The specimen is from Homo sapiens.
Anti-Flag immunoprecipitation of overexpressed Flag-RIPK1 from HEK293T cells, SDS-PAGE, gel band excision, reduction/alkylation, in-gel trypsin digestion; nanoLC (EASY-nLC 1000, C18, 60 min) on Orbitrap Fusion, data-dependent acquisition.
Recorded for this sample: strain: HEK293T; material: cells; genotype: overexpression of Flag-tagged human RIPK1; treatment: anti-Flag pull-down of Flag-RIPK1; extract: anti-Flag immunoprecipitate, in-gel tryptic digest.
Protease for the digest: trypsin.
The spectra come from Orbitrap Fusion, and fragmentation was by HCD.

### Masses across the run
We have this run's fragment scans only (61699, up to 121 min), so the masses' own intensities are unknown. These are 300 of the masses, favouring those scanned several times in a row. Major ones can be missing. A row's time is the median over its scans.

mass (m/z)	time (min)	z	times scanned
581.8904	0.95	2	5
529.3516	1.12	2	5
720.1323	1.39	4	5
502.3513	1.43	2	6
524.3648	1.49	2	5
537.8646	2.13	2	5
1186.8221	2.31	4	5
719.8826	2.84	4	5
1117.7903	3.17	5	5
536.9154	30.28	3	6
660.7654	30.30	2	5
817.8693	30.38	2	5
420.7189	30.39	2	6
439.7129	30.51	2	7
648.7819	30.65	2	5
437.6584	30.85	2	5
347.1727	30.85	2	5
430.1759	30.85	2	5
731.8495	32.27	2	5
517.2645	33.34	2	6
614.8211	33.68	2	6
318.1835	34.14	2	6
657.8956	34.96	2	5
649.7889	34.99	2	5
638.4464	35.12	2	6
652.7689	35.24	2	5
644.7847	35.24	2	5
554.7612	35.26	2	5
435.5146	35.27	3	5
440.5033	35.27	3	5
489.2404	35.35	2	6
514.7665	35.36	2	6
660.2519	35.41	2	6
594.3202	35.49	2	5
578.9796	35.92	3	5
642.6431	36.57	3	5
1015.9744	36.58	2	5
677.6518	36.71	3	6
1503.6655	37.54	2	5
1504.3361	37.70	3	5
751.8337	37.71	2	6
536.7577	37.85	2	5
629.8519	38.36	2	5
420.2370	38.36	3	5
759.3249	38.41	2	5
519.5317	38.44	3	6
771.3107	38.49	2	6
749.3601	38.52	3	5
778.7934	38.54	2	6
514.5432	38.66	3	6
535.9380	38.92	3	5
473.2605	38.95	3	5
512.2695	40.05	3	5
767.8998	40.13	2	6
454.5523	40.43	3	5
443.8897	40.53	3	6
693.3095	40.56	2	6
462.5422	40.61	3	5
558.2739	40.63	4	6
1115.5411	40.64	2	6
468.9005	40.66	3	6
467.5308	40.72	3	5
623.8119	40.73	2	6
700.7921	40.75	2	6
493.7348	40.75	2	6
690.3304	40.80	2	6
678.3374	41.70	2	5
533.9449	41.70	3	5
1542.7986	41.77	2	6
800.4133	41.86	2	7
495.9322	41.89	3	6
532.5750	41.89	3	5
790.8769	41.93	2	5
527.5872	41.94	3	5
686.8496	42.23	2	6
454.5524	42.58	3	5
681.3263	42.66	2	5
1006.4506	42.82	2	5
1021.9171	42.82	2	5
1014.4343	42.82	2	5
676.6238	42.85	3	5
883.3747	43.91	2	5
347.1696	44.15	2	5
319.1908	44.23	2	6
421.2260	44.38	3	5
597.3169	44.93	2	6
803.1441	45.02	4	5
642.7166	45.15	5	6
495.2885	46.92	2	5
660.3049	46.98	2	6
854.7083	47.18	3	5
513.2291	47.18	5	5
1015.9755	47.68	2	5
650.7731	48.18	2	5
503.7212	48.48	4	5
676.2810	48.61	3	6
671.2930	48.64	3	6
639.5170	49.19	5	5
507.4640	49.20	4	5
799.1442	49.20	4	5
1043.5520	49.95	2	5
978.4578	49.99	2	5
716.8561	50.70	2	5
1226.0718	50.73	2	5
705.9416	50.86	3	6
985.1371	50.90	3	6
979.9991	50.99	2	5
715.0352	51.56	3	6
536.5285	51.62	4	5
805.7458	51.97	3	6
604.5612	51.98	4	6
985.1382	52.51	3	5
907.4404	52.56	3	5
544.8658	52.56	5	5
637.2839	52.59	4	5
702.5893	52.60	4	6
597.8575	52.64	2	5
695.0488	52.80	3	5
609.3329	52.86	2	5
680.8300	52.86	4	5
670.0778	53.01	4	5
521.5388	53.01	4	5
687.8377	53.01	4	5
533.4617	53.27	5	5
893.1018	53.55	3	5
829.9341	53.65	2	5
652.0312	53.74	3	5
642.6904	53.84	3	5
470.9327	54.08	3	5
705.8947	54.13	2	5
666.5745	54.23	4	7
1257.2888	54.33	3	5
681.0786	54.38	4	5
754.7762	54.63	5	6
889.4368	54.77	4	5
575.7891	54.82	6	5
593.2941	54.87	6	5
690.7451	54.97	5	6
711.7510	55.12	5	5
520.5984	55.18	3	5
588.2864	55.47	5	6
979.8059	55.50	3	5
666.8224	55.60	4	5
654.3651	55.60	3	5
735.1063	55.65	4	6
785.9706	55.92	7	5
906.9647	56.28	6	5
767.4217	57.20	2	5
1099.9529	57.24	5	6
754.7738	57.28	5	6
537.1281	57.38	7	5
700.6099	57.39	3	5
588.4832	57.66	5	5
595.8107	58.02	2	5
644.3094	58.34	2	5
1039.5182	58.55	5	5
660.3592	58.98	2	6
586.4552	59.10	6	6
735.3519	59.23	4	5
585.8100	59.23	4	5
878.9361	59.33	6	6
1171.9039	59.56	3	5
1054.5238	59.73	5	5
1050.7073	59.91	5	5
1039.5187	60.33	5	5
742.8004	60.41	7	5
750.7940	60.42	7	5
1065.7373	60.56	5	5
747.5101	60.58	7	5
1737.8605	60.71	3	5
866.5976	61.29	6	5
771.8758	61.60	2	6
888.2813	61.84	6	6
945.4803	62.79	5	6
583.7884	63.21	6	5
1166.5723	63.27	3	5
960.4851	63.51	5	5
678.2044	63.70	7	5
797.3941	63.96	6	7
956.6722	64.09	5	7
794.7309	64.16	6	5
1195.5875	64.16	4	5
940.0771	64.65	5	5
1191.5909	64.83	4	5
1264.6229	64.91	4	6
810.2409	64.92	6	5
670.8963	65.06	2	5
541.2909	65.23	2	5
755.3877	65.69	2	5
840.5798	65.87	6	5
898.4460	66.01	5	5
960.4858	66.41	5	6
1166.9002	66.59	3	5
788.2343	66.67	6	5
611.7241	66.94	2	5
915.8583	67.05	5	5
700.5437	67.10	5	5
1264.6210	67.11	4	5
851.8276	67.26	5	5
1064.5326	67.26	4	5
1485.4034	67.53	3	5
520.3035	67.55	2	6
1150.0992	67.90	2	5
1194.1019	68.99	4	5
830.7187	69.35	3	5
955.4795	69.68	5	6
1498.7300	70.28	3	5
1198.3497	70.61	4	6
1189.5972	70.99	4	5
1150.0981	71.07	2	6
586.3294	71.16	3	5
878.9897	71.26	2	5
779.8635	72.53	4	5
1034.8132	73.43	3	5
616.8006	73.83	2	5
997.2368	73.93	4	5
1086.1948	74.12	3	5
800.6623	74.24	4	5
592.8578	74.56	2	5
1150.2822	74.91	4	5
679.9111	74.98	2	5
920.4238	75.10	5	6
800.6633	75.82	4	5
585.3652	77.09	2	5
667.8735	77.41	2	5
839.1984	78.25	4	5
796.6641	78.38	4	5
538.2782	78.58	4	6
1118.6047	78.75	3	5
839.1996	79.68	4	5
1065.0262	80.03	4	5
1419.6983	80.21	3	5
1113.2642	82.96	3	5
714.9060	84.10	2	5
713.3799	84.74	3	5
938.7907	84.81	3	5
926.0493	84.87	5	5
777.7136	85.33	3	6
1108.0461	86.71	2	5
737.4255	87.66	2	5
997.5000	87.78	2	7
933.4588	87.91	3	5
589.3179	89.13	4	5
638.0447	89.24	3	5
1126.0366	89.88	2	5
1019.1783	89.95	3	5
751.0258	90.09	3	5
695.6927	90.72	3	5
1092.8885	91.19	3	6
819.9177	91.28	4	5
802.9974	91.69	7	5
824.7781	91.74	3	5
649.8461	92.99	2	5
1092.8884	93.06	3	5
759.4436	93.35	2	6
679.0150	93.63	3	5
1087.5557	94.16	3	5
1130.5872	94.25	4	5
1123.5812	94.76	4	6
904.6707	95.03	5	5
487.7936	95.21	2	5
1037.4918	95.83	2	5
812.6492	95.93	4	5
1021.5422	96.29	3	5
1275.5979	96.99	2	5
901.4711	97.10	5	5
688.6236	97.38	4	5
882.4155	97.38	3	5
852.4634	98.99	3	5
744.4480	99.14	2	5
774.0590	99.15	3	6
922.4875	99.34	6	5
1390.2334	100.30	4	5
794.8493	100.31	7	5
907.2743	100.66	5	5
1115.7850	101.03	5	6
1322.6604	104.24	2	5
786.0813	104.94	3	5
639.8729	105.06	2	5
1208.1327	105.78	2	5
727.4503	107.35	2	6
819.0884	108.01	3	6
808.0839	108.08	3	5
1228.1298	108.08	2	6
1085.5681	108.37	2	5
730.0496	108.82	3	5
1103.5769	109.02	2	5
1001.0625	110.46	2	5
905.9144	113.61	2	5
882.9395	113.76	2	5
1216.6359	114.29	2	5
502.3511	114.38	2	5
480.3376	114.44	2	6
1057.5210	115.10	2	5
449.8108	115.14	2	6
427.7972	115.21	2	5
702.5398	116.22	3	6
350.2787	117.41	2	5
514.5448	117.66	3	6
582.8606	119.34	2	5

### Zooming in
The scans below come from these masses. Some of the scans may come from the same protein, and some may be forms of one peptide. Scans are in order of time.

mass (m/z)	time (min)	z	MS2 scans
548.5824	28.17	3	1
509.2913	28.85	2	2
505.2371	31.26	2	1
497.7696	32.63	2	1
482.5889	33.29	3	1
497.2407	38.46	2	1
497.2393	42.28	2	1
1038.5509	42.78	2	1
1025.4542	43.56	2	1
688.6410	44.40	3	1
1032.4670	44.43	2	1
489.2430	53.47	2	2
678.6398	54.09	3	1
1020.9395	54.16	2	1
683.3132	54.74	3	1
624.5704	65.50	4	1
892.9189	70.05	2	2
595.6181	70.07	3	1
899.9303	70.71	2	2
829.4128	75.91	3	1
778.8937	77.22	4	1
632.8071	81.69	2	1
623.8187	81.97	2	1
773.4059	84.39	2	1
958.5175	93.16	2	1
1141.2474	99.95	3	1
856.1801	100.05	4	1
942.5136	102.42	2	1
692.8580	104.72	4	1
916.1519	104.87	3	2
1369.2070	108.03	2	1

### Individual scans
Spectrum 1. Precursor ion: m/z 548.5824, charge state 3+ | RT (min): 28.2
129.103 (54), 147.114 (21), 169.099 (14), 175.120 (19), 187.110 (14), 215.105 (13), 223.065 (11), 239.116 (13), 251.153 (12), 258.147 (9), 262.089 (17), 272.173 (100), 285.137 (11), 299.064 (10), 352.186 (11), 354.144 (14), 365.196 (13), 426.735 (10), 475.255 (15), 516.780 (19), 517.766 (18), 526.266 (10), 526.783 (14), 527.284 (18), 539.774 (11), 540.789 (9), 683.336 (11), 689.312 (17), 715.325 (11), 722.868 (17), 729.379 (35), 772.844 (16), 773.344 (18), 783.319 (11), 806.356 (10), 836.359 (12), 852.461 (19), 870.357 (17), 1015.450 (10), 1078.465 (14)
What each peak is: 147.114 = y1+ +K; 783.319 = y6+; 870.357 = y7+ +S; 1078.465 = y9+ +HA; 715.325 = y12++ +THI; 772.844 = y13++ +D; 215.105 = b2+ +VD; 352.186 = b6++; 129.103 = y1-H2O+; 258.147 = y2-NH3+; 806.356 = y7-CH4SO+; 187.110 = a2+; 773.344 = y13++ iso1
First choice: VDTHIHASSC[+57.0215]M[+15.9949]NQK [90%]

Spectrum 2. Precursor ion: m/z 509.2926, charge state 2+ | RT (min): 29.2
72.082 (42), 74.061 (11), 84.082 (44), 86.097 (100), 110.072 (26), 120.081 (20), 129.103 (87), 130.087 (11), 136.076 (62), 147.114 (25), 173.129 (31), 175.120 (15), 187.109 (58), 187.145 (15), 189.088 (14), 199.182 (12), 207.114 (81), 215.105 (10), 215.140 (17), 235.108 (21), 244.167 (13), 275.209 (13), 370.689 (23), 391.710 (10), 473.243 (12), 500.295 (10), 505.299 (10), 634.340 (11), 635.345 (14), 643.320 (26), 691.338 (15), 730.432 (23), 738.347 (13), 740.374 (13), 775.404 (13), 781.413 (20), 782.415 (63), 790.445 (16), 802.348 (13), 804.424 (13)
What each peak is: 147.114 = y1+ +K; 244.167 = y2+ +P; 730.432 = y6+; 189.088 = b2+ +TS; 129.103 = y1-H2O+; 130.087 = y1-NH3+; 74.061 = a1+; 500.295 = precursor-H2O++; 72.082 = imm V; 84.082 = imm K-NH3; 86.097 = imm L/I
First choice: TSVC[+71.0371]ALKPK [45%]

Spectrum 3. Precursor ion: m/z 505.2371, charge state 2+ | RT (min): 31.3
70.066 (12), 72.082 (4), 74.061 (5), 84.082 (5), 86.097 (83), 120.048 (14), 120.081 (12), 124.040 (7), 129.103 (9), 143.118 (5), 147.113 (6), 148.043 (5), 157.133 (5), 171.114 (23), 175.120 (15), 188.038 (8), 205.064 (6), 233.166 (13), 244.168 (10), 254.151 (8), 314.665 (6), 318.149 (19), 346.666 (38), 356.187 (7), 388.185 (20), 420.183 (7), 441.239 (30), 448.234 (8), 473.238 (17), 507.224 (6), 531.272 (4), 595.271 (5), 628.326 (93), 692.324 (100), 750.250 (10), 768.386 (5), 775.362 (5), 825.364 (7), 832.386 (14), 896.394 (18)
What each peak is: 175.120 = y1+ +R; 448.234 = y3+ +C[+57.0215]L; 595.271 = y4+ +M[+15.9949]; 692.324 = y5+ +P; 346.666 = y5++; 420.183 = y6++ +M[+15.9949]; 171.114 = b2+ +LG; 318.149 = b3+ +M[+15.9949]; 531.272 = y4-CH4SO+; 628.326 = y5-CH4SO+; 314.665 = y5-CH4SO++; 775.362 = y6-CH4SO+; 388.185 = y6-CH4SO++; 832.386 = y7-CH4SO+; 254.151 = b3-CH4SO+; 143.118 = a2+; 473.238 = precursor-CH4SO++; 205.064 = int GM[+15.9949]; 70.066 = imm P; 86.097 = imm L/I
First choice: LGM[+15.9949]PM[+15.9949]C[+57.0215]LR [99%]

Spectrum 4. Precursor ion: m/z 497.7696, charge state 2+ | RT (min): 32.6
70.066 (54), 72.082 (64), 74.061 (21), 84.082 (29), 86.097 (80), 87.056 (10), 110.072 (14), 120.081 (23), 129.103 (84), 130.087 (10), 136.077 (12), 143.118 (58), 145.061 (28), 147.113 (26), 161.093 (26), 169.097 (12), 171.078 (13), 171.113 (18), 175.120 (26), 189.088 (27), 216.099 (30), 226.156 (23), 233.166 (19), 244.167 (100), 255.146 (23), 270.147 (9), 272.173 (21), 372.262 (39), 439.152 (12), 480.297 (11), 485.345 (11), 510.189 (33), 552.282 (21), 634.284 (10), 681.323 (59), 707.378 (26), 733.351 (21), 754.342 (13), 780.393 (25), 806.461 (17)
What each peak is: 147.113 = y1+ +K; 244.167 = y2+ +P; 372.262 = y3+ +K; 485.345 = y4+ +L; 707.378 = y6+ +C[+47.9847]A; 189.088 = b2+ +TS; 439.152 = b4+ +VC[+47.9847]; 510.189 = b5+ +A; 129.103 = y1-H2O+; 130.087 = y1-NH3+; 226.156 = y2-H2O+; 171.078 = b2-H2O+; 270.147 = b3-H2O+; 733.351 = b7-H2O+; 74.061 = a1+; 161.093 = a2+; 70.066 = imm P; 72.082 = imm V; 84.082 = imm K-NH3; 86.097 = imm L/I
First choice: TSVC[+47.9847]ALKPK [90%]

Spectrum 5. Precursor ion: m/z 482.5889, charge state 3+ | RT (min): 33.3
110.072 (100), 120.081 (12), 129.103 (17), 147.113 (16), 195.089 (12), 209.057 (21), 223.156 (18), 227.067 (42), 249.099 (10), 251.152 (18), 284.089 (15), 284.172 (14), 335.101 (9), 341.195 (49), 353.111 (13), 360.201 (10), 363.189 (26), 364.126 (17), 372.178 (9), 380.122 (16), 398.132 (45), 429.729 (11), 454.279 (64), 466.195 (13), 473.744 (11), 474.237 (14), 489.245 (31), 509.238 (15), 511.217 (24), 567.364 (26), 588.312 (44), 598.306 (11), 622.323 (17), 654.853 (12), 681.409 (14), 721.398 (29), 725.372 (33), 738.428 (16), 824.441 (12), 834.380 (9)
What each peak is: 360.201 = y3+ +QGR; 489.245 = y4+ +E; 588.312 = y5+ +V; 725.372 = y6+ +H; 363.189 = y6++; 824.441 = y7+ +V; 598.306 = y10++ +EEI; 654.853 = y11++ +L; 251.152 = b2+ +HL; 509.238 = b4+ +EE; 622.323 = b5+ +I; 721.398 = b6+ +V; 429.729 = b7++ +H; 223.156 = a2+; 372.178 = int LEE; 110.072 = imm H
First choice: HLEEIVHVEQGR [99%]

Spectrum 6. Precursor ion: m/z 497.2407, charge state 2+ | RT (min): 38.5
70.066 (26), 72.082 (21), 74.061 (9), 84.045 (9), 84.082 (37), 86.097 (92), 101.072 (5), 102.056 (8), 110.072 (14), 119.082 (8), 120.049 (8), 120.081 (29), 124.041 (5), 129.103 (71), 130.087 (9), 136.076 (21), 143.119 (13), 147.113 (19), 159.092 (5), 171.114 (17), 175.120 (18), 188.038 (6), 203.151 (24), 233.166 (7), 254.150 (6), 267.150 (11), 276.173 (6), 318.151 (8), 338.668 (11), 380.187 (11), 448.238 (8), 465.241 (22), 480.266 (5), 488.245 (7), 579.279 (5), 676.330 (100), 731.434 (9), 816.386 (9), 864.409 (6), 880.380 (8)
Relative to scan 3, the neutral mass is about 15.99 Da lighter. Shared peaks include scan 3's b2+, b3+, y1+ and y3+. Moved by the same mass, divided by the ion's charge: scan 3's y4+ to 579.279, y5+ to 676.330, y5++ to 338.668.
What each peak is: 175.120 = y1+ +R; 448.238 = y3+ +C[+57.0215]L; 579.279 = y4+ +M; 676.330 = y5+ +P; 338.668 = y5++; 880.380 = y7+ +GM[+15.9949]; 171.114 = b2+ +LG; 318.151 = b3+ +M[+15.9949]; 816.386 = y7-CH4SO+; 254.150 = b3-CH4SO+; 143.119 = a2+; 465.241 = precursor-CH4SO++; 70.066 = imm P; 86.097 = imm L/I
First choice: LGM[+15.9949]PMC[+57.0215]LR [99%]

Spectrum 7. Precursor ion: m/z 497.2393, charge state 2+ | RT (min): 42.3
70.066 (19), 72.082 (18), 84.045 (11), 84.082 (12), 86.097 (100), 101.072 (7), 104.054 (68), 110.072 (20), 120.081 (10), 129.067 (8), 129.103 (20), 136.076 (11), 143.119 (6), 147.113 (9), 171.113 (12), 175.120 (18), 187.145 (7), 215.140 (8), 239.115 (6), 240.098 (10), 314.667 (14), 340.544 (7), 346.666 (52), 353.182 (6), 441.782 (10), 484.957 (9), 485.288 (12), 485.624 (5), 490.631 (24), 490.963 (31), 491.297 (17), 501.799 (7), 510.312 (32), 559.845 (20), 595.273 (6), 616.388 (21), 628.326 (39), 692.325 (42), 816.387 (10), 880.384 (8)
Same precursor as scan 6, but 4 min later. A modification may sit on another residue here, which would move the fragments between the two sites. The peaks in common include scan 6's b2+, y1+ and y7+.
What each peak is: 175.120 = y1+ +R; 595.273 = y4+ +M[+15.9949]C[+57.0215]L; 692.325 = y5+ +P; 346.666 = y5++; 880.384 = y7+ +GM; 171.113 = b2+ +LG; 628.326 = y5-CH4SO+; 314.667 = y5-CH4SO++; 816.387 = y7-CH4SO+; 143.119 = a2+; 70.066 = imm P; 86.097 = imm L/I; 104.054 = imm M
First choice: LGMPM[+15.9949]C[+57.0215]LR [99%]

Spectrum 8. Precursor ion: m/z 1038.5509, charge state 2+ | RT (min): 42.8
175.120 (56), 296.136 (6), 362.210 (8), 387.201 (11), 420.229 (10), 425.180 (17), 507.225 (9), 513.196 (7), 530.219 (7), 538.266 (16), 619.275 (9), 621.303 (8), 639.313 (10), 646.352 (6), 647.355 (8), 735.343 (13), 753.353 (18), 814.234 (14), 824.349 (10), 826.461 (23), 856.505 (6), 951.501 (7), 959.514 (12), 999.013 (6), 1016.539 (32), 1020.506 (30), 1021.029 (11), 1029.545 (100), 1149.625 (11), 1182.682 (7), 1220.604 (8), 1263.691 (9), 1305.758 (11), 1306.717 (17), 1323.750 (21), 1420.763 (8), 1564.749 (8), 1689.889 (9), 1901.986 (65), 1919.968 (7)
What each peak is: 175.120 = y1+ +R; 387.201 = y3+ +PD; 856.505 = y7+; 1323.750 = y12+; 826.461 = y15++ +LTN; 959.514 = y17++ +HE; 296.136 = b3+ +GTH; 425.180 = b4+ +E; 538.266 = b5+ +L; 639.313 = b6+ +T; 753.353 = b7+ +N; 1020.506 = b10+ +PGI; 1220.604 = b12+ +AE; 1689.889 = b16+; 1901.986 = b18+ +PD; 951.501 = b18++; 1306.717 = y12-NH3+; 1420.763 = y13-NH3+; 621.303 = b6-H2O+; 735.343 = b7-H2O+; 1029.545 = precursor-H2O++
First choice: GTHELTNPGIAEVTIRPDR [99%]

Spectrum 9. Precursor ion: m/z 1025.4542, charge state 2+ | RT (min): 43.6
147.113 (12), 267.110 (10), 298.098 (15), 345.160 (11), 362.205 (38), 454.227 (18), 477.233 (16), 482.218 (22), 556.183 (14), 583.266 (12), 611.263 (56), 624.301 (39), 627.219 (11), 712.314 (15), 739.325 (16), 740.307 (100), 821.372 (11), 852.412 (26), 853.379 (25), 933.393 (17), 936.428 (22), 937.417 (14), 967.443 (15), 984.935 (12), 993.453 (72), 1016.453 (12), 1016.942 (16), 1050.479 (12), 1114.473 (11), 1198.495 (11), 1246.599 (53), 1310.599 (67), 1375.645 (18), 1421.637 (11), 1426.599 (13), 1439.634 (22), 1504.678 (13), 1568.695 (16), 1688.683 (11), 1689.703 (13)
What each peak is: 147.113 = y1+ +K; 362.205 = y3+ +SQ; 477.233 = y4+ +D; 624.301 = y5+ +F; 739.325 = y6+ +D; 852.412 = y7+ +L; 967.443 = y8+ +D; 1114.473 = y9+ +M[+15.9949]; 1310.599 = y11+ +PV; 1439.634 = y12+ +E; 1568.695 = y13+ +E; 853.379 = y14++ +H; 933.393 = y15++ +C[+57.0215]; 345.160 = b3+ +IAC[+57.0215]; 482.218 = b4+ +H; 611.263 = b5+ +E; 740.307 = b6+ +E; 936.428 = b8+ +PV; 1198.495 = b10+ +M[+15.9949]D; 1426.599 = b12+ +LD; 1688.683 = b14+ +FD; 1050.479 = y9-CH4SO+; 1246.599 = y11-CH4SO+; 1375.645 = y12-CH4SO+; 1421.637 = y12-H2O+; 1504.678 = y13-CH4SO+; 821.372 = y14-CH4SO++; 454.227 = a4+; 583.266 = a5+; 712.314 = a6+; 993.453 = precursor-CH4SO++; 1016.453 = precursor-H2O++; 1016.942 = precursor-NH3++; 267.110 = int HE; 298.098 = int C[+57.0215]H; 556.183 = int C[+57.0215]HEE
First choice: IAC[+57.0215]HEEPVM[+15.9949]DLDFDSQK [99%]

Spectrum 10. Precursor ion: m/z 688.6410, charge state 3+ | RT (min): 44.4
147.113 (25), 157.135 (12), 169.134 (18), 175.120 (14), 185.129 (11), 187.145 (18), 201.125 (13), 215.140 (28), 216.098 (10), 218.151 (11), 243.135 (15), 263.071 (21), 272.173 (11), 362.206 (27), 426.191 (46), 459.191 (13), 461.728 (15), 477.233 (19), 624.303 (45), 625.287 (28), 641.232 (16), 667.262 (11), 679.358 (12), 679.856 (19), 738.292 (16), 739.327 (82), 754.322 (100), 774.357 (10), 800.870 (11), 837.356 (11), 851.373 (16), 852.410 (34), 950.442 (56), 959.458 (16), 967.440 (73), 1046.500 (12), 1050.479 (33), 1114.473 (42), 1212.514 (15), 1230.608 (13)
Compared with scan 9, the neutral mass is about 14.01 Da heavier. Recurring here: scan 9's y1+, y3+, y4+, y5+, y6+, y7+, y8+ and y9+. Moved by the same mass: scan 9's b6+ to 754.322, b8+ to 950.442, b10+ to 1212.514.
What each peak is: 147.113 = y1+ +K; 362.206 = y3+ +SQ; 477.233 = y4+ +D; 624.303 = y5+ +F; 739.327 = y6+ +D; 852.410 = y7+ +L; 967.440 = y8+ +D; 1114.473 = y9+ +M[+15.9949]; 185.129 = b2+ +IA; 625.287 = b5+ +C[+71.0371]HE; 754.322 = b6+ +E; 851.373 = b7+ +P; 426.191 = b7++; 950.442 = b8+ +V; 1212.514 = b10+ +M[+15.9949]D; 1050.479 = y9-CH4SO+; 157.135 = a2+; 216.098 = int SQ; 263.071 = int M[+15.9949]D; 459.191 = int PVM[+15.9949]D
First choice: IAC[+71.0371]HEEPVM[+15.9949]DLDFDSQK [70%]

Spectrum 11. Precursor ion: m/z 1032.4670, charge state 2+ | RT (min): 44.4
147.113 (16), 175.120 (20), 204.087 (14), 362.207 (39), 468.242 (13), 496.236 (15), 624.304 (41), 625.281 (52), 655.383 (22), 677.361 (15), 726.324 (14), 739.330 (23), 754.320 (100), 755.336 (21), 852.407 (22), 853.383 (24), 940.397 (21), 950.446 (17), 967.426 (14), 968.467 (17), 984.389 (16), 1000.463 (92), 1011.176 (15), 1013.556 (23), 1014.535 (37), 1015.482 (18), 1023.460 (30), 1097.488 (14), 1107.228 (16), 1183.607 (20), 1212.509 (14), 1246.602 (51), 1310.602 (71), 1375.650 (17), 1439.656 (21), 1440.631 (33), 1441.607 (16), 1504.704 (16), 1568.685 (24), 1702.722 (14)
Relative to scan 9, this peptide measures about 14.03 Da heavier. The peaks in common include that scan's y5+, y6+, y7+, y8+, y11+, y12+, y13+ and y14++. Shifted by that mass: scan 9's b4+ to 496.236, b5+ to 625.281, b6+ to 754.320, b8+ to 950.446, b10+ to 1212.509.
What each peak is: 147.113 = y1+ +K; 362.207 = y3+ +SQ; 624.304 = y5+ +FD; 739.330 = y6+ +D; 852.407 = y7+ +L; 967.426 = y8+ +D; 1310.602 = y11+ +PVM[+15.9949]; 1439.656 = y12+ +E; 1568.685 = y13+ +E; 853.383 = y14++ +H; 940.397 = y15++ +C[+71.0371]; 496.236 = b4+; 625.281 = b5+ +E; 754.320 = b6+ +E; 950.446 = b8+ +PV; 1097.488 = b9+ +M[+15.9949]; 1212.509 = b10+ +D; 1440.631 = b12+ +LD; 1702.722 = b14+ +FD; 1246.602 = y11-CH4SO+; 1375.650 = y12-CH4SO+; 468.242 = a4+; 726.324 = a6+; 1000.463 = precursor-CH4SO++; 1023.460 = precursor-H2O++
First choice: IAC[+71.0371]HEEPVM[+15.9949]DLDFDSQK [70%]

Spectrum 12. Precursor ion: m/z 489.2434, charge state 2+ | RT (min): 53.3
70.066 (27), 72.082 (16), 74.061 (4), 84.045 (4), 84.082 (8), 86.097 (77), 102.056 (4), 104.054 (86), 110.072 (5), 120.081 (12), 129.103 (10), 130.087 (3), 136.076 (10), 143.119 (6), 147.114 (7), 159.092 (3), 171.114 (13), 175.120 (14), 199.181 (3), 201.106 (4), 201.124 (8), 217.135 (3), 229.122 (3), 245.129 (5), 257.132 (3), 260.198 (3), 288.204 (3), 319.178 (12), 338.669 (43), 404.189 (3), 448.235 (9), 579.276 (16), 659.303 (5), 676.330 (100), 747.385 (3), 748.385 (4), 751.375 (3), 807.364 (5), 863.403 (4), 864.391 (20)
Compared with scan 7, this peptide measures about 15.99 Da lighter. Recurring here: scan 7's b2+ and y1+. Shifted by that mass, divided by the ion's charge: that scan's y4+ to 579.276, y5+ to 676.330, y5++ to 338.669, y7+ to 864.391.
What each peak is: 175.120 = y1+ +R; 288.204 = y2+ +L; 448.235 = y3+ +C[+57.0215]; 579.276 = y4+ +M; 676.330 = y5+ +P; 338.669 = y5++; 807.364 = y6+ +M; 404.189 = y6++; 864.391 = y7+ +G; 171.114 = b2+ +LG; 659.303 = y5-NH3+; 143.119 = a2+; 70.066 = imm P; 86.097 = imm L/I; 104.054 = imm M
First choice: LGMPMC[+57.0215]LR [99%]

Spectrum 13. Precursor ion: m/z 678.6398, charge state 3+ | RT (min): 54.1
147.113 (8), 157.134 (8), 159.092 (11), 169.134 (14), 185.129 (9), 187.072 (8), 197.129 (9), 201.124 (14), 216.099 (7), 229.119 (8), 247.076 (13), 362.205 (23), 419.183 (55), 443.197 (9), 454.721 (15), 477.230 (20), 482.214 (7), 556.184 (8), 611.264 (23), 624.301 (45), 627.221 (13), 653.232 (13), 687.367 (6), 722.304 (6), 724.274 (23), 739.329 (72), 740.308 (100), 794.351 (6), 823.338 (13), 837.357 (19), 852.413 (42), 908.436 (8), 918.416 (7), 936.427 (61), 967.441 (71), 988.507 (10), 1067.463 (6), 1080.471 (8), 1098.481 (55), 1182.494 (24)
Against scan 9, the neutral mass is about 16.00 Da lighter. Shared peaks include that scan's b8+, y1+, y3+, y4+, y5+, y6+, y7+ and y8+. Moved by the same mass: that scan's b10+ to 1182.494, y9+ to 1098.481.
What each peak is: 147.113 = y1+ +K; 362.205 = y3+ +SQ; 477.230 = y4+ +D; 624.301 = y5+ +F; 739.329 = y6+ +D; 852.413 = y7+ +L; 967.441 = y8+ +D; 1098.481 = y9+ +M; 185.129 = b2+ +IA; 611.264 = b5+ +C[+57.0215]HE; 740.308 = b6+ +E; 837.357 = b7+ +P; 419.183 = b7++; 936.427 = b8+ +V; 1067.463 = b9+ +M; 1182.494 = b10+ +D; 1080.471 = y9-H2O+; 918.416 = b8-H2O+; 157.134 = a2+; 908.436 = a8+; 169.134 = int PV-CO; 197.129 = int PV; 201.124 = int DL-CO; 216.099 = int SQ; 229.119 = int DL; 247.076 = int MD; 443.197 = int PVMD; 556.184 = int C[+57.0215]HEE
First choice: IAC[+57.0215]HEEPVMDLDFDSQK [99%]

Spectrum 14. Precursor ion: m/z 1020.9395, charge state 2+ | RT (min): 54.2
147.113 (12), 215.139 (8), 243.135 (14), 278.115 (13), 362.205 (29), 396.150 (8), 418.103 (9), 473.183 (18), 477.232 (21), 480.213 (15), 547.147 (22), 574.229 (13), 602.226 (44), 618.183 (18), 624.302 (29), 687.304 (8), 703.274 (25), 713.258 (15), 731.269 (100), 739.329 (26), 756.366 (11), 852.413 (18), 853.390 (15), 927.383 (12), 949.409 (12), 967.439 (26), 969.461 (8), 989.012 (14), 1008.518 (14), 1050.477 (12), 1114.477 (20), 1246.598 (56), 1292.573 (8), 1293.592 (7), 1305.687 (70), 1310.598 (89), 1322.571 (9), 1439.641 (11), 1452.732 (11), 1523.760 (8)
Relative to scan 9, this peptide measures about 9.03 Da lighter. The peaks in common include scan 9's y4+, y5+, y6+, y7+, y8+, y9+, y11+ and y12+. Moved by the same mass: scan 9's b4+ to 473.183, b5+ to 602.226, b6+ to 731.269, b8+ to 927.383.
What each peak is: 147.113 = y1+ +K; 362.205 = y3+ +SQ; 477.232 = y4+ +D; 624.302 = y5+ +F; 739.329 = y6+ +D; 852.413 = y7+ +L; 967.439 = y8+ +D; 1114.477 = y9+ +M[+15.9949]; 1310.598 = y11+ +PV; 1439.641 = y12+ +E; 473.183 = b4+; 602.226 = b5+ +E; 731.269 = b6+ +E; 927.383 = b8+ +PV; 1050.477 = y9-CH4SO+; 1246.598 = y11-CH4SO+; 713.258 = b6-H2O+; 574.229 = a5+; 703.274 = a6+; 396.150 = int HEE; 418.103 = int C[+47.9847]HE; 547.147 = int C[+47.9847]HEE; 687.304 = int PVM[+15.9949]DLD
First choice: IAC[+47.9847]HEEPVM[+15.9949]DLDFDSQK [85%]

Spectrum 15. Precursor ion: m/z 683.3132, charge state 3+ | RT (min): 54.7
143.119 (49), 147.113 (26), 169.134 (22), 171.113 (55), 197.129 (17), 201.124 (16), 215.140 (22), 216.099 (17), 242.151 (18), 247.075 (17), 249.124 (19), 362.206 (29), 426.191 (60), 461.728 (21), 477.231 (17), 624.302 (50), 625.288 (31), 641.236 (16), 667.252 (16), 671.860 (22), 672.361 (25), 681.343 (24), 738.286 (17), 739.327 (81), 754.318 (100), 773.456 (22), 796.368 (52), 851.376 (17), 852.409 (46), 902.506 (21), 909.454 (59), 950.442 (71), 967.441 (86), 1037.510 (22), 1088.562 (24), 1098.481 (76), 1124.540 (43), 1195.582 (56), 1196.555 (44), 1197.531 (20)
Compared with scan 13, the neutral mass is about 14.02 Da heavier. The peaks in common include scan 13's y1+, y3+, y4+, y5+, y6+, y7+, y8+ and y9+. Moved by the same mass, divided by the ion's charge: scan 13's b6+ to 754.318, b7+ to 851.376, b7++ to 426.191, b8+ to 950.442.
What each peak is: 147.113 = y1+ +K; 362.206 = y3+ +SQ; 477.231 = y4+ +D; 624.302 = y5+ +F; 739.327 = y6+ +D; 852.409 = y7+ +L; 967.441 = y8+ +D; 1098.481 = y9+ +M; 754.318 = b6+; 851.376 = b7+ +P; 426.191 = b7++; 950.442 = b8+ +V; 169.134 = int PV-CO; 197.129 = int PV; 216.099 = int SQ; 247.075 = int MD
First choice: IAC[+71.0371]HEEPVMDLDFDSQK [70%]

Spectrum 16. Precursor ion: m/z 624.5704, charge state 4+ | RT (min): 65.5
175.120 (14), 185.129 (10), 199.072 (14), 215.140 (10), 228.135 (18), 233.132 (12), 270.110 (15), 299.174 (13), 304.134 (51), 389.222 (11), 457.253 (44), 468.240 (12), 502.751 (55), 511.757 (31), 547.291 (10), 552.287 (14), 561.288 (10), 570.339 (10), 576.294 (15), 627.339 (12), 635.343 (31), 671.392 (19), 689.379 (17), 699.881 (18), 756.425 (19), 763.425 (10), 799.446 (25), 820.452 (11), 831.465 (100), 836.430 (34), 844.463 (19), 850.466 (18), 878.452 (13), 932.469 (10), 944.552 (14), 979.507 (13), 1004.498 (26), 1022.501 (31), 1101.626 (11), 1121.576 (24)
What each peak is: 175.120 = y1+ +R; 457.253 = y4+ +PQG; 570.339 = y5+ +L; 671.392 = y6+ +T; 799.446 = y7+ +Q
First choice: AVTTLDGHGGQC[+57.0215]VTWLQTLPQGR [60%]

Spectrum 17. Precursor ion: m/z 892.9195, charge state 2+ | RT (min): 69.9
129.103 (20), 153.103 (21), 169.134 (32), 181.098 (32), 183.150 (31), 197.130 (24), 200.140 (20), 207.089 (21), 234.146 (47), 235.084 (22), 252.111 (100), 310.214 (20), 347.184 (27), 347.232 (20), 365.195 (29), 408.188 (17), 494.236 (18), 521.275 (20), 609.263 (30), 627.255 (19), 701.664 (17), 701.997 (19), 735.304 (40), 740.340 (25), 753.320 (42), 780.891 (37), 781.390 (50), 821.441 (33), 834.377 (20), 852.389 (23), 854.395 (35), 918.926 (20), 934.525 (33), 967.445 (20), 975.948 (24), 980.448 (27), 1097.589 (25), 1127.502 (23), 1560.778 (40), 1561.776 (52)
What each peak is: 854.395 = y7+; 1127.502 = y9+ +C[+57.0215]L
First choice: SAVVDSVC[+57.0215]LESVGFC[+57.0215]R [60%]

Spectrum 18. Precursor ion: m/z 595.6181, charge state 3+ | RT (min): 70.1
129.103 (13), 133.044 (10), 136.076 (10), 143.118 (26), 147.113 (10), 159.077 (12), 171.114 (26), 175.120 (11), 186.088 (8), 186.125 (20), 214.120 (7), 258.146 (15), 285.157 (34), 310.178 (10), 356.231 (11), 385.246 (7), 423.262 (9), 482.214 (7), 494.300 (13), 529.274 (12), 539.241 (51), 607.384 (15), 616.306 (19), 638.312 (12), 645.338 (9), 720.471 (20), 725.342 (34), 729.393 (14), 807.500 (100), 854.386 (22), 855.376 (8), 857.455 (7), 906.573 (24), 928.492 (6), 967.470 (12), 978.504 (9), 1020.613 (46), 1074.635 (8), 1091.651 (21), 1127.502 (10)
What each peak is: 175.120 = y1+ +R; 539.241 = y4+ +GFC[+57.0215]; 638.312 = y5+ +V; 725.342 = y6+ +S; 854.386 = y7+ +E; 967.470 = y8+ +L; 1127.502 = y9+ +C[+57.0215]; 159.077 = b2+ +SA; 258.146 = b3+ +V; 133.044 = imm C(cam)
First choice: SAVVDSVC[+57.0215]LESVGFC[+57.0215]R [99%]
Apparently also in the isolation window: VANVSLLALYK (2+, m/z 595.86): 147.113 = y1+; 171.114 = b2+; 285.157 = b3+; 310.178 = y2+; 423.262 = y3+; 494.300 = y4+; 607.384 = y5+; 720.471 = y6+; 807.500 = y7+; 906.573 = y8+; 1020.613 = y9+; 1091.651 = y10+

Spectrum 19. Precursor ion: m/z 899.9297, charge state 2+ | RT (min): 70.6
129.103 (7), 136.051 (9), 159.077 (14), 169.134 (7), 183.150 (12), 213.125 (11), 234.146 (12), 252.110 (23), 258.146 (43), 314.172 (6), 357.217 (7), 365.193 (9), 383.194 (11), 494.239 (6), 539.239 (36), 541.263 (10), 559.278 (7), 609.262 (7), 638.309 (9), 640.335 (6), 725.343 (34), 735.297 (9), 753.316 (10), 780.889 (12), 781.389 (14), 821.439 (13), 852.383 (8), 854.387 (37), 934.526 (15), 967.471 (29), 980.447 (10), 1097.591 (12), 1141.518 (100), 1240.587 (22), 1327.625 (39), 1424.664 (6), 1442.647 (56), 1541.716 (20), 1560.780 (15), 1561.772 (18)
Relative to scan 18, this peptide measures about 14.01 Da heavier. Shared peaks include that scan's b2+, b3+, y4+, y5+, y6+, y7+ and y8+. Shifted by that mass: that scan's y9+ to 1141.518.
What each peak is: 539.239 = y4+; 638.309 = y5+ +V; 725.343 = y6+ +S; 854.387 = y7+ +E; 967.471 = y8+ +L; 1141.518 = y9+ +C[+71.0371]; 1240.587 = y10+ +V; 1327.625 = y11+ +S; 1442.647 = y12+ +D; 1541.716 = y13+ +V; 159.077 = b2+ +SA; 258.146 = b3+ +V; 357.217 = b4+ +V; 559.278 = b6+ +DS; 541.263 = b6-H2O+; 640.335 = b7-H2O+; 314.172 = int VVD
First choice: SAVVDSVC[+71.0371]LESVGFC[+57.0215]R [90%]

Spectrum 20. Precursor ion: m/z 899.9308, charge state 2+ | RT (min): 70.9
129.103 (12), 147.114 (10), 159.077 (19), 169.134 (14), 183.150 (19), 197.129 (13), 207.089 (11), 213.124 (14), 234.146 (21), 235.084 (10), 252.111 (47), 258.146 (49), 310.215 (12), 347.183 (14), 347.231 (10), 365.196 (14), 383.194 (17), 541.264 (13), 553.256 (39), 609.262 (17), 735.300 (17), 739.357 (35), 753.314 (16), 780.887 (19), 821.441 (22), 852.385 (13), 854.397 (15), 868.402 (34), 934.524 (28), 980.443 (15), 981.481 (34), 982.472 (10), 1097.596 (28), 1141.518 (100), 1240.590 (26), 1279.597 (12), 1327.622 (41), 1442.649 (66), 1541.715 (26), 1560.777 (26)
Same precursor as scan 19 and at about the same time. A modification may sit on another residue here, which would move the fragments between the two sites. Shared peaks include that scan's b2+, b3+, y9+, y10+, y11+, y12+ and y13+.
What each peak is: 553.256 = y4+; 739.357 = y6+ +SV; 868.402 = y7+ +E; 981.481 = y8+ +L; 1141.518 = y9+ +C[+57.0215]; 1240.590 = y10+ +V; 1327.622 = y11+ +S; 1442.649 = y12+ +D; 1541.715 = y13+ +V; 159.077 = b2+ +SA; 258.146 = b3+ +V; 541.264 = b6-H2O+
First choice: SAVVDSVC[+57.0215]LESVGFC[+71.0371]R [70%]

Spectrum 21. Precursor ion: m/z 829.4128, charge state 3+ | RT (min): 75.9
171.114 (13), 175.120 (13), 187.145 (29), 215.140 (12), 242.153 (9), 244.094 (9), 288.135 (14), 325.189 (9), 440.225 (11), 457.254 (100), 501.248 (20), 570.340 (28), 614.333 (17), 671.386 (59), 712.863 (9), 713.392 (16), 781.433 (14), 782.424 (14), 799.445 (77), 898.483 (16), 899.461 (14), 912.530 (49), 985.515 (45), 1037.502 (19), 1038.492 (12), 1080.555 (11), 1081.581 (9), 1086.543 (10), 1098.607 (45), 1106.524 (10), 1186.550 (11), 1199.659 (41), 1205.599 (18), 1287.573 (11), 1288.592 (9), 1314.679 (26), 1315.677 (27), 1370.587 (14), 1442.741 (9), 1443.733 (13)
What each peak is: 175.120 = y1+ +R; 457.254 = y4+ +PQG; 570.340 = y5+ +L; 671.386 = y6+ +T; 799.445 = y7+ +Q; 912.530 = y8+ +L; 1098.607 = y9+ +W; 1199.659 = y10+ +T; 171.114 = b2+ +AV; 1037.502 = b11+; 1287.573 = b13+ +C[+47.9847]V; 440.225 = y4-NH3+; 781.433 = y7-H2O+; 782.424 = y7-NH3+; 1081.581 = y9-NH3+; 187.145 = int TL-CO; 215.140 = int TL; 242.153 = int LQ; 288.135 = int TW
First choice: AVTTLDGHGGQC[+47.9847]VTWLQTLPQGR [40%]

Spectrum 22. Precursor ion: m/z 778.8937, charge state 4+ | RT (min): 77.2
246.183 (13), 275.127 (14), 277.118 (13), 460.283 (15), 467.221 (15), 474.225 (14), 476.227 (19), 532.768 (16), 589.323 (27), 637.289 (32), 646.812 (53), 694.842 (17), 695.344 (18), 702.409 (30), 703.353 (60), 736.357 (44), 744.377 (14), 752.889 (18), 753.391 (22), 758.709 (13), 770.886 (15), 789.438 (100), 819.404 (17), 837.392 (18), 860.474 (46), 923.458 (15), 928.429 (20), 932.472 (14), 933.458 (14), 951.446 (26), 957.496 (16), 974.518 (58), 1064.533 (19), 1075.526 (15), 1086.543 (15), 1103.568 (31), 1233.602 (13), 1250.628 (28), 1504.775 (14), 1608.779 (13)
What each peak is: no ion series assigned
First choice: unknown

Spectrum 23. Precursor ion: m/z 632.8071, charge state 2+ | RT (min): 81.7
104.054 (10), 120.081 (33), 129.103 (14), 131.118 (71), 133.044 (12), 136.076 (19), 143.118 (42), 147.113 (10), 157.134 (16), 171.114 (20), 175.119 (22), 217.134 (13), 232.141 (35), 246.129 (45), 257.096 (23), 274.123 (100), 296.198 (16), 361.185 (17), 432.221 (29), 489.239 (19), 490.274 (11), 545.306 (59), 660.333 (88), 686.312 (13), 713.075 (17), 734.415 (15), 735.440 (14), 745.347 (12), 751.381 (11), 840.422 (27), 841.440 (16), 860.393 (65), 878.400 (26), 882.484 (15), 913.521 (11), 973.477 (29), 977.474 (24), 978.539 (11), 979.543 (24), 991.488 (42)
What each peak is: 175.119 = y1+ +R; 232.141 = y2+ +G; 361.185 = y3+ +E; 432.221 = y4+ +A; 545.306 = y5+ +L; 660.333 = y6+ +D; 878.400 = y7+ +W[+31.9898]; 991.488 = y8+ +L; 274.123 = b2+ +LC[+57.0215]; 860.393 = y7-H2O+; 973.477 = y8-H2O+; 246.129 = a2+; 133.044 = imm C(cam)
First choice: LC[+57.0215]LW[+31.9898]DLAEGR [90%]

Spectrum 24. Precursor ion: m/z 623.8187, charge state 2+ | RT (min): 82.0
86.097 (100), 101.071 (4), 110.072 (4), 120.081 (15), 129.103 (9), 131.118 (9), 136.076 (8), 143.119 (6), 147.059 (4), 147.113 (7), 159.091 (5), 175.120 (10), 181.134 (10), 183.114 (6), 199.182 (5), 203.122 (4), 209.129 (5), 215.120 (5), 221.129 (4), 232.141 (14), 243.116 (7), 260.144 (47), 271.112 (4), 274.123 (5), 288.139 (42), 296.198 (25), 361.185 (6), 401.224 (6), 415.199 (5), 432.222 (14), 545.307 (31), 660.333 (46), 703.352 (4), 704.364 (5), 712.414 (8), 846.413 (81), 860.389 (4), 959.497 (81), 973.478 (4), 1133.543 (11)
Compared with scan 23, the neutral mass is about 17.98 Da lighter. Shared peaks include scan 23's y1+, y2+, y3+, y4+, y5+ and y6+.
What each peak is: 175.120 = y1+ +R; 232.141 = y2+ +G; 361.185 = y3+ +E; 432.222 = y4+ +A; 545.307 = y5+ +L; 660.333 = y6+ +D; 846.413 = y7+ +W; 959.497 = y8+ +L; 1133.543 = y9+ +C[+71.0371]; 288.139 = b2+ +LC[+71.0371]; 401.224 = b3+ +L; 415.199 = y4-NH3+; 260.144 = a2+; 86.097 = imm L/I; 159.091 = imm W
First choice: LC[+71.0371]LWDLAEGR [90%]

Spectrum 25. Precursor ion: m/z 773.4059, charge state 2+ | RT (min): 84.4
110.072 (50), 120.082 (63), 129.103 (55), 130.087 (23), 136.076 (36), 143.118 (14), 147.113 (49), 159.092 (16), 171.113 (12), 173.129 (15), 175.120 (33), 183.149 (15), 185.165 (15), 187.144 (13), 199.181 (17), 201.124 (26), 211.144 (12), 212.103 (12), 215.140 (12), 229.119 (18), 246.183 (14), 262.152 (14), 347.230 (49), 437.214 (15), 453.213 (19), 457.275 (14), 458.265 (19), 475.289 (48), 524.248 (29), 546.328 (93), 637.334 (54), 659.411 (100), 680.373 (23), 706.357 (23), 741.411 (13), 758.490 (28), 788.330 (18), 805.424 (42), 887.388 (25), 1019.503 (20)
What each peak is: 147.113 = y1+ +K; 246.183 = y2+ +V; 347.230 = y3+ +T; 475.289 = y4+ +Q; 546.328 = y5+ +A; 659.411 = y6+ +L; 201.124 = b2+ +SL; 453.213 = b4+ +HD; 524.248 = b5+ +A; 637.334 = b6+ +L; 788.330 = b7+ +C[+47.9847]; 887.388 = b8+ +V; 129.103 = y1-H2O+; 130.087 = y1-NH3+; 457.275 = y4-H2O+; 458.265 = y4-NH3+; 173.129 = a2+; 437.214 = int LHDA; 110.072 = imm H
First choice: SLHDALC[+47.9847]VLAQTVK [90%]

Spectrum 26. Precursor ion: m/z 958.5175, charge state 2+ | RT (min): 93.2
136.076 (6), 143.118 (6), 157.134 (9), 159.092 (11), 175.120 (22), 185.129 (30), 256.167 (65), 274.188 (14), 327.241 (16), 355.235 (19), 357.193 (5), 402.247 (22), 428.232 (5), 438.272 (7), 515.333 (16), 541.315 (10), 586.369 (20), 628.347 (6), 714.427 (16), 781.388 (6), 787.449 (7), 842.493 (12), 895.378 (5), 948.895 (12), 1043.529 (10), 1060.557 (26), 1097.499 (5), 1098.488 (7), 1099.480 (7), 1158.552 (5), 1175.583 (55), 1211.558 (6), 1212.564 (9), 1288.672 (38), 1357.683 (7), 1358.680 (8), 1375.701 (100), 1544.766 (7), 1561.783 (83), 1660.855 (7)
What each peak is: 175.120 = y1+ +R; 274.188 = y2+ +V; 402.247 = y3+ +Q; 515.333 = y4+ +L; 586.369 = y5+ +A; 714.427 = y6+ +Q; 842.493 = y7+ +Q; 1060.557 = y8+ +W[+31.9898]; 1175.583 = y9+ +D; 1288.672 = y10+ +L; 1375.701 = y11+ +S; 1561.783 = y12+ +W; 781.388 = y12++; 1660.855 = y13+ +V; 185.129 = b2+ +AL; 256.167 = b3+ +A; 355.235 = b4+ +V; 541.315 = b5+ +W; 628.347 = b6+ +S; 1043.529 = y8-NH3+; 1158.552 = y9-NH3+; 1357.683 = y11-H2O+; 1358.680 = y11-NH3+; 1544.766 = y12-NH3+; 157.134 = a2+; 327.241 = a4+; 357.193 = int AVW; 159.092 = imm W
First choice: ALAVWSLDW[+31.9898]QQALQVR [90%]

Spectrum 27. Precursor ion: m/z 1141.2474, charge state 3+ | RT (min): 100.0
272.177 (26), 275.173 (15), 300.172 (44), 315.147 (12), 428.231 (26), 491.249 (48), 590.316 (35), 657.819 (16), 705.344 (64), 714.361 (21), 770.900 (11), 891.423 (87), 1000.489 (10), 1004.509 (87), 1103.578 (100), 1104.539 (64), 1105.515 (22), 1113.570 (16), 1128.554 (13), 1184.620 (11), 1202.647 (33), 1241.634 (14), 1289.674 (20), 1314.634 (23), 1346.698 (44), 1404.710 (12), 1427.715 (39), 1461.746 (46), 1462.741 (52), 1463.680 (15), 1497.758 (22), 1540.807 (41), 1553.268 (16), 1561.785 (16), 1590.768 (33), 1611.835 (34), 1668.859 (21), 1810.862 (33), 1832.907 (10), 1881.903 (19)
What each peak is: 275.173 = y2+ +QK; 491.249 = y4+ +SE; 590.316 = y5+ +V; 705.344 = y6+ +D; 891.423 = y7+ +W; 1004.509 = y8+ +L; 1103.578 = y9+ +V; 1202.647 = y10+ +V; 1289.674 = y11+ +S; 1346.698 = y12+ +G; 1590.768 = y14+ +ED; 1810.862 = y16+ +GY; 1881.903 = y17+ +A; 1404.710 = y25++; 300.172 = b2+ +LW; 428.231 = b3+ +Q; 1314.634 = b11+; 657.819 = b11++; 1427.715 = b12+ +L; 714.361 = b12++; 1540.807 = b13+ +L; 770.900 = b13++; 1611.835 = b14+ +A; 1668.859 = b15+ +G; 272.177 = a2+; 315.147 = int WQ
First choice: LWQADC[+57.0215]SSRPLLLAGYEDGSVVLWDVSEQK [90%]

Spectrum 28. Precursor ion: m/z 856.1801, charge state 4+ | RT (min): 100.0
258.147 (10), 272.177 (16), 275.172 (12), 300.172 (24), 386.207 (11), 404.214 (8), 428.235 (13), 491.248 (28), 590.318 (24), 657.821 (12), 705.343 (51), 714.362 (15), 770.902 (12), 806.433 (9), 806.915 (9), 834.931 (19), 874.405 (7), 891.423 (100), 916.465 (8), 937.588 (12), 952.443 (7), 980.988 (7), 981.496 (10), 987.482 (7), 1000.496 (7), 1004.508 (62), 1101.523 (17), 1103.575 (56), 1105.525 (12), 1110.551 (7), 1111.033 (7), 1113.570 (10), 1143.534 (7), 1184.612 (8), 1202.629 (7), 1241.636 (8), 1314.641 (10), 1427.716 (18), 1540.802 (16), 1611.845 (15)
The same neutral mass as scan 27, at another charge and at about the same time. Recurring here: that scan's b14+, y2+, y4+, y5+, y6+, y7+, y8+ and y9+.
What each peak is: 275.172 = y2+ +QK; 404.214 = y3+ +E; 491.248 = y4+ +S; 590.318 = y5+ +V; 705.343 = y6+ +D; 891.423 = y7+ +W; 1004.508 = y8+ +L; 1103.575 = y9+ +V; 300.172 = b2+ +LW; 428.235 = b3+ +Q; 1314.641 = b11+; 657.821 = b11++; 1427.716 = b12+ +L; 714.362 = b12++; 1540.802 = b13+ +L; 770.902 = b13++; 1611.845 = b14+ +A; 806.433 = b14++; 834.931 = b15++ +G; 916.465 = b16++ +Y; 980.988 = b17++ +E; 258.147 = y2-NH3+; 386.207 = y3-H2O+; 874.405 = y7-NH3+; 987.482 = y8-NH3+; 1101.523 = b20-H2O++; 272.177 = a2+; 981.496 = b17++ iso1
First choice: LWQADC[+57.0215]SSRPLLLAGYEDGSVVLWDVSEQK [99%]

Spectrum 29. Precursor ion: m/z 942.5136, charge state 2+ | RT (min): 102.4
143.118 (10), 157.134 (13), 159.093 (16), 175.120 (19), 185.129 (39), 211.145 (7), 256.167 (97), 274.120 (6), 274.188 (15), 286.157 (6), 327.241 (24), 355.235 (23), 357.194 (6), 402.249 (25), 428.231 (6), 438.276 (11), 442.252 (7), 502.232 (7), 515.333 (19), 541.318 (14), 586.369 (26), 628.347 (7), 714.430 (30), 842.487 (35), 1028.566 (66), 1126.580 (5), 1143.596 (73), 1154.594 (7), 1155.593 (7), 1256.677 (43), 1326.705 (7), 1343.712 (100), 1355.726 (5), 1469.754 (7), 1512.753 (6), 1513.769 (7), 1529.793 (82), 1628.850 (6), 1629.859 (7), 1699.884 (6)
Relative to scan 26, this peptide measures about 32.01 Da lighter. Shared peaks include that scan's b6+, y1+, y2+, y3+, y4+, y5+, y6+ and y7+. Moved by the same mass: that scan's y8+ to 1028.566, y9+ to 1143.596, y10+ to 1256.677, y11+ to 1343.712, y12+ to 1529.793.
What each peak is: 175.120 = y1+ +R; 274.188 = y2+ +V; 402.249 = y3+ +Q; 515.333 = y4+ +L; 586.369 = y5+ +A; 714.430 = y6+ +Q; 842.487 = y7+ +Q; 1028.566 = y8+ +W; 1143.596 = y9+ +D; 1256.677 = y10+ +L; 1343.712 = y11+ +S; 1529.793 = y12+ +W; 1628.850 = y13+ +V; 1699.884 = y14+ +A; 185.129 = b2+ +AL; 256.167 = b3+ +A; 355.235 = b4+ +V; 541.318 = b5+ +W; 628.347 = b6+ +S; 1512.753 = y12-NH3+; 157.134 = a2+; 327.241 = a4+; 274.120 = int WS; 286.157 = int VW; 357.194 = int AVW; 502.232 = int WSLD; 159.093 = imm W; 1513.769 = y12-NH3+ iso1; 1629.859 = y13+ iso1
First choice: ALAVWSLDWQQALQVR [99%]

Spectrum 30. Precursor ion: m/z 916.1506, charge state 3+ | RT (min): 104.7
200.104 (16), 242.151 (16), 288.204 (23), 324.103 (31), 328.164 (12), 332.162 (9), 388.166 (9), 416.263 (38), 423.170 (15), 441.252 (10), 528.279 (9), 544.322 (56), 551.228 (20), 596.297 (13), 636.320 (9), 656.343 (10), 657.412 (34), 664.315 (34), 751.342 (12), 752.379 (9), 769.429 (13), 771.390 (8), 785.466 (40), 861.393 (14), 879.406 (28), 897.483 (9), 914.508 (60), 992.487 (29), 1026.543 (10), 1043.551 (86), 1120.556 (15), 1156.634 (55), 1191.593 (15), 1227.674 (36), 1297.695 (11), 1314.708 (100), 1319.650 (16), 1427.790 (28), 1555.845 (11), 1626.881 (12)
What each peak is: 288.204 = y2+ +IR; 416.263 = y3+ +Q; 544.322 = y4+ +Q; 657.412 = y5+ +L; 785.466 = y6+ +Q; 914.508 = y7+ +E; 1043.551 = y8+ +E; 1156.634 = y9+ +L; 1227.674 = y10+ +A; 1314.708 = y11+ +S; 1427.790 = y12+ +I; 1555.845 = y13+ +Q; 1626.881 = y14+ +A; 324.103 = b2+ +YC[+57.0215]; 423.170 = b3+ +V; 551.228 = b4+ +Q; 664.315 = b5+ +L; 751.342 = b6+ +S; 879.406 = b7+ +Q; 992.487 = b8+ +I; 1120.556 = b9+ +Q; 1191.593 = b10+ +A; 1319.650 = b11+ +Q; 897.483 = y7-NH3+; 769.429 = y13-H2O++; 861.393 = b7-H2O+; 636.320 = a5+; 200.104 = int QA; 242.151 = int QL; 328.164 = int QAQ; 388.166 = int C[+57.0215]VQ
First choice: YC[+57.0215]VQLSQIQAQISALEEQLQQIR [99%]

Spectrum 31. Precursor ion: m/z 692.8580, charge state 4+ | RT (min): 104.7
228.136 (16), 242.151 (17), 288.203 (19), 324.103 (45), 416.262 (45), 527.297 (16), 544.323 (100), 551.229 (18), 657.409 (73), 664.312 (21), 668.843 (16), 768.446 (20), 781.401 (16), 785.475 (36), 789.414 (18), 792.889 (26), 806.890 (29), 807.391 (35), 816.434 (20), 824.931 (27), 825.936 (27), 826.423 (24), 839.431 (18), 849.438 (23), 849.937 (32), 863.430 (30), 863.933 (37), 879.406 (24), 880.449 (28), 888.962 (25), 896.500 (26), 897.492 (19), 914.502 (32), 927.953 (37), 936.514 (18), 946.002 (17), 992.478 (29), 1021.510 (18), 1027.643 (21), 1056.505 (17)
Relative to scan 30, this peptide measures about 21.97 Da heavier. Recurring here: scan 30's b7+, b8+, y2+, y3+, y4+, y5+, y6+ and y7+.
What each peak is: 288.203 = y2+ +IR; 416.262 = y3+ +Q; 544.323 = y4+ +Q; 657.409 = y5+ +L; 785.475 = y6+ +Q; 914.502 = y7+ +E; 668.843 = y11++; 789.414 = y13++ +QI; 824.931 = y14++ +A; 888.962 = y15++ +Q; 324.103 = b2+ +YC[+57.0215]; 551.229 = b4+ +VQ; 664.312 = b5+ +L; 879.406 = b7+ +SQ; 992.478 = b8+ +I; 527.297 = y4-NH3+; 768.446 = y6-NH3+; 896.500 = y7-H2O+; 897.492 = y7-NH3+; 816.434 = y14-NH3++; 880.449 = y15-NH3++; 936.514 = y16-H2O++; 228.136 = int VQ; 242.151 = int QL
First choice: YC[+57.0215]VQLSQIQAQISALEEQLQQIR and a sodium ion in place of a proton (+21.982 Da), position not fixed by the fragments [90%]

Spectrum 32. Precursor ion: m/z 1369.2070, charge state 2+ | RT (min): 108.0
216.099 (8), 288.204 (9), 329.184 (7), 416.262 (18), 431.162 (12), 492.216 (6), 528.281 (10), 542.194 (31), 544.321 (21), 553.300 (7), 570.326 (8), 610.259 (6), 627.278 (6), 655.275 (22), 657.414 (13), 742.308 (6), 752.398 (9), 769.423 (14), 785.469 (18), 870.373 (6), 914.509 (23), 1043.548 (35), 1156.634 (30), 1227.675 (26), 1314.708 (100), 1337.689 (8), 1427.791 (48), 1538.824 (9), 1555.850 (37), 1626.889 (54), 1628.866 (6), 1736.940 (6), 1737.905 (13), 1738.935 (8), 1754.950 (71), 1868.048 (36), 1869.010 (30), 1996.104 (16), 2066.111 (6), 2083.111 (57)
Compared with scan 30, this peptide measures about 9.03 Da lighter. Shared peaks include scan 30's y7+, y8+, y9+, y10+, y11+, y12+, y13+ and y14+. Shifted by that mass: scan 30's b4+ to 542.194, b5+ to 655.275, b6+ to 742.308, b7+ to 870.373.
What each peak is: 288.204 = y2+ +IR; 416.262 = y3+ +Q; 544.321 = y4+ +Q; 657.414 = y5+ +L; 785.469 = y6+ +Q; 914.509 = y7+ +E; 1043.548 = y8+ +E; 1156.634 = y9+ +L; 1227.675 = y10+ +A; 1314.708 = y11+ +S; 1427.791 = y12+ +I; 1555.850 = y13+ +Q; 1626.889 = y14+ +A; 1754.950 = y15+ +Q; 1868.048 = y16+ +I; 1996.104 = y17+ +Q; 2083.111 = y18+ +S; 542.194 = b4+; 655.275 = b5+ +L; 742.308 = b6+ +S; 870.373 = b7+ +Q; 1538.824 = y13-NH3+; 769.423 = y13-H2O++; 1736.940 = y15-H2O+; 1737.905 = y15-NH3+; 2066.111 = y18-NH3+; 216.099 = int SQ; 329.184 = int QLS; 492.216 = int C[+47.9847]VQL
First choice: YC[+47.9847]VQLSQIQAQISALEEQLQQIR [85%]

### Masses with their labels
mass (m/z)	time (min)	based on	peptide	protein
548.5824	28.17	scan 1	VDTHIHASSC[+57.0215]M[+15.9949]NQK	AMPD2
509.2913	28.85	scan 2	TSVC[+71.0371]ALKPK (only a guess)	GNB1L, if the peptide is right
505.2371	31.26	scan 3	LGM[+15.9949]PM[+15.9949]C[+57.0215]LR	GNB1L
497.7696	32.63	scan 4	TSVC[+47.9847]ALKPK	GNB1L
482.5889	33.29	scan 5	HLEEIVHVEQGR	AMPD2
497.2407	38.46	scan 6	LGM[+15.9949]PMC[+57.0215]LR	GNB1L
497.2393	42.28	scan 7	LGMPM[+15.9949]C[+57.0215]LR	GNB1L
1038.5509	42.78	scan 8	GTHELTNPGIAEVTIRPDR	GNB1L
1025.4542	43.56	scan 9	IAC[+57.0215]HEEPVM[+15.9949]DLDFDSQK	GNB1L
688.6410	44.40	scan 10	IAC[+71.0371]HEEPVM[+15.9949]DLDFDSQK (uncertain)	GNB1L, if the peptide is right
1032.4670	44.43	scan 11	IAC[+71.0371]HEEPVM[+15.9949]DLDFDSQK (uncertain)	GNB1L, if the peptide is right
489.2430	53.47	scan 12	LGMPMC[+57.0215]LR	GNB1L
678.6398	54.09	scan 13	IAC[+57.0215]HEEPVMDLDFDSQK	GNB1L
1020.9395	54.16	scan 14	IAC[+47.9847]HEEPVM[+15.9949]DLDFDSQK	GNB1L
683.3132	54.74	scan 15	IAC[+71.0371]HEEPVMDLDFDSQK (uncertain)	GNB1L, if the peptide is right
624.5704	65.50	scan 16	AVTTLDGHGGQC[+57.0215]VTWLQTLPQGR (uncertain)	GNB1L, if the peptide is right
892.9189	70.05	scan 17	SAVVDSVC[+57.0215]LESVGFC[+57.0215]R (uncertain)	GNB1L, if the peptide is right
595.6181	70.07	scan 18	SAVVDSVC[+57.0215]LESVGFC[+57.0215]R	GNB1L
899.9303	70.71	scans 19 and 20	SAVVDSVC[+71.0371]LESVGFC[+57.0215]R	GNB1L
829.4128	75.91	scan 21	AVTTLDGHGGQC[+47.9847]VTWLQTLPQGR (only a guess)	GNB1L, if the peptide is right
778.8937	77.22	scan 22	unknown	-
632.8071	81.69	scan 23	LC[+57.0215]LW[+31.9898]DLAEGR	GNB1L
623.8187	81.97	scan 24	LC[+71.0371]LWDLAEGR	GNB1L
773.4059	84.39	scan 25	SLHDALC[+47.9847]VLAQTVK	CCT2
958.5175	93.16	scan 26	ALAVWSLDW[+31.9898]QQALQVR	GNB1L
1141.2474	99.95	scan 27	LWQADC[+57.0215]SSRPLLLAGYEDGSVVLWDVSEQK	GNB1L
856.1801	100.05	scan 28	LWQADC[+57.0215]SSRPLLLAGYEDGSVVLWDVSEQK	GNB1L
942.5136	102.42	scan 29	ALAVWSLDWQQALQVR	GNB1L
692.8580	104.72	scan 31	YC[+57.0215]VQLSQIQAQISALEEQLQQIR with a sodium ion in place of a proton (+21.982 Da) (unlocalised)	KRT10 (or a close relative), a contaminant
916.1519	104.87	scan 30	YC[+57.0215]VQLSQIQAQISALEEQLQQIR	KRT10 (or a close relative), a contaminant
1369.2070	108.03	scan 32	YC[+47.9847]VQLSQIQAQISALEEQLQQIR	KRT10 (or a close relative), a contaminant

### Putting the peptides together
- Scans 1 and 5: 2 peptides of AMP deaminase 2 (AMPD2, Q01433). These scans cover residues 361-374 and 387-398 of its 825 residues.
- Scans 3, 4, 6, 7, 8, 9, 12, 13, 14, 18, 19, 23, 24, 26, 27, 28 and 29: 8 peptides of Guanine nucleotide-binding protein subunit beta-like protein 1 (GNB1L, Q9BYB4). These scans cover residues 92-117, 149-157, 162-199, 204-220 and 231-265 of its 327 residues. Scans 2, 10, 11, 15, 16, 17, 20 and 21 may belong here too.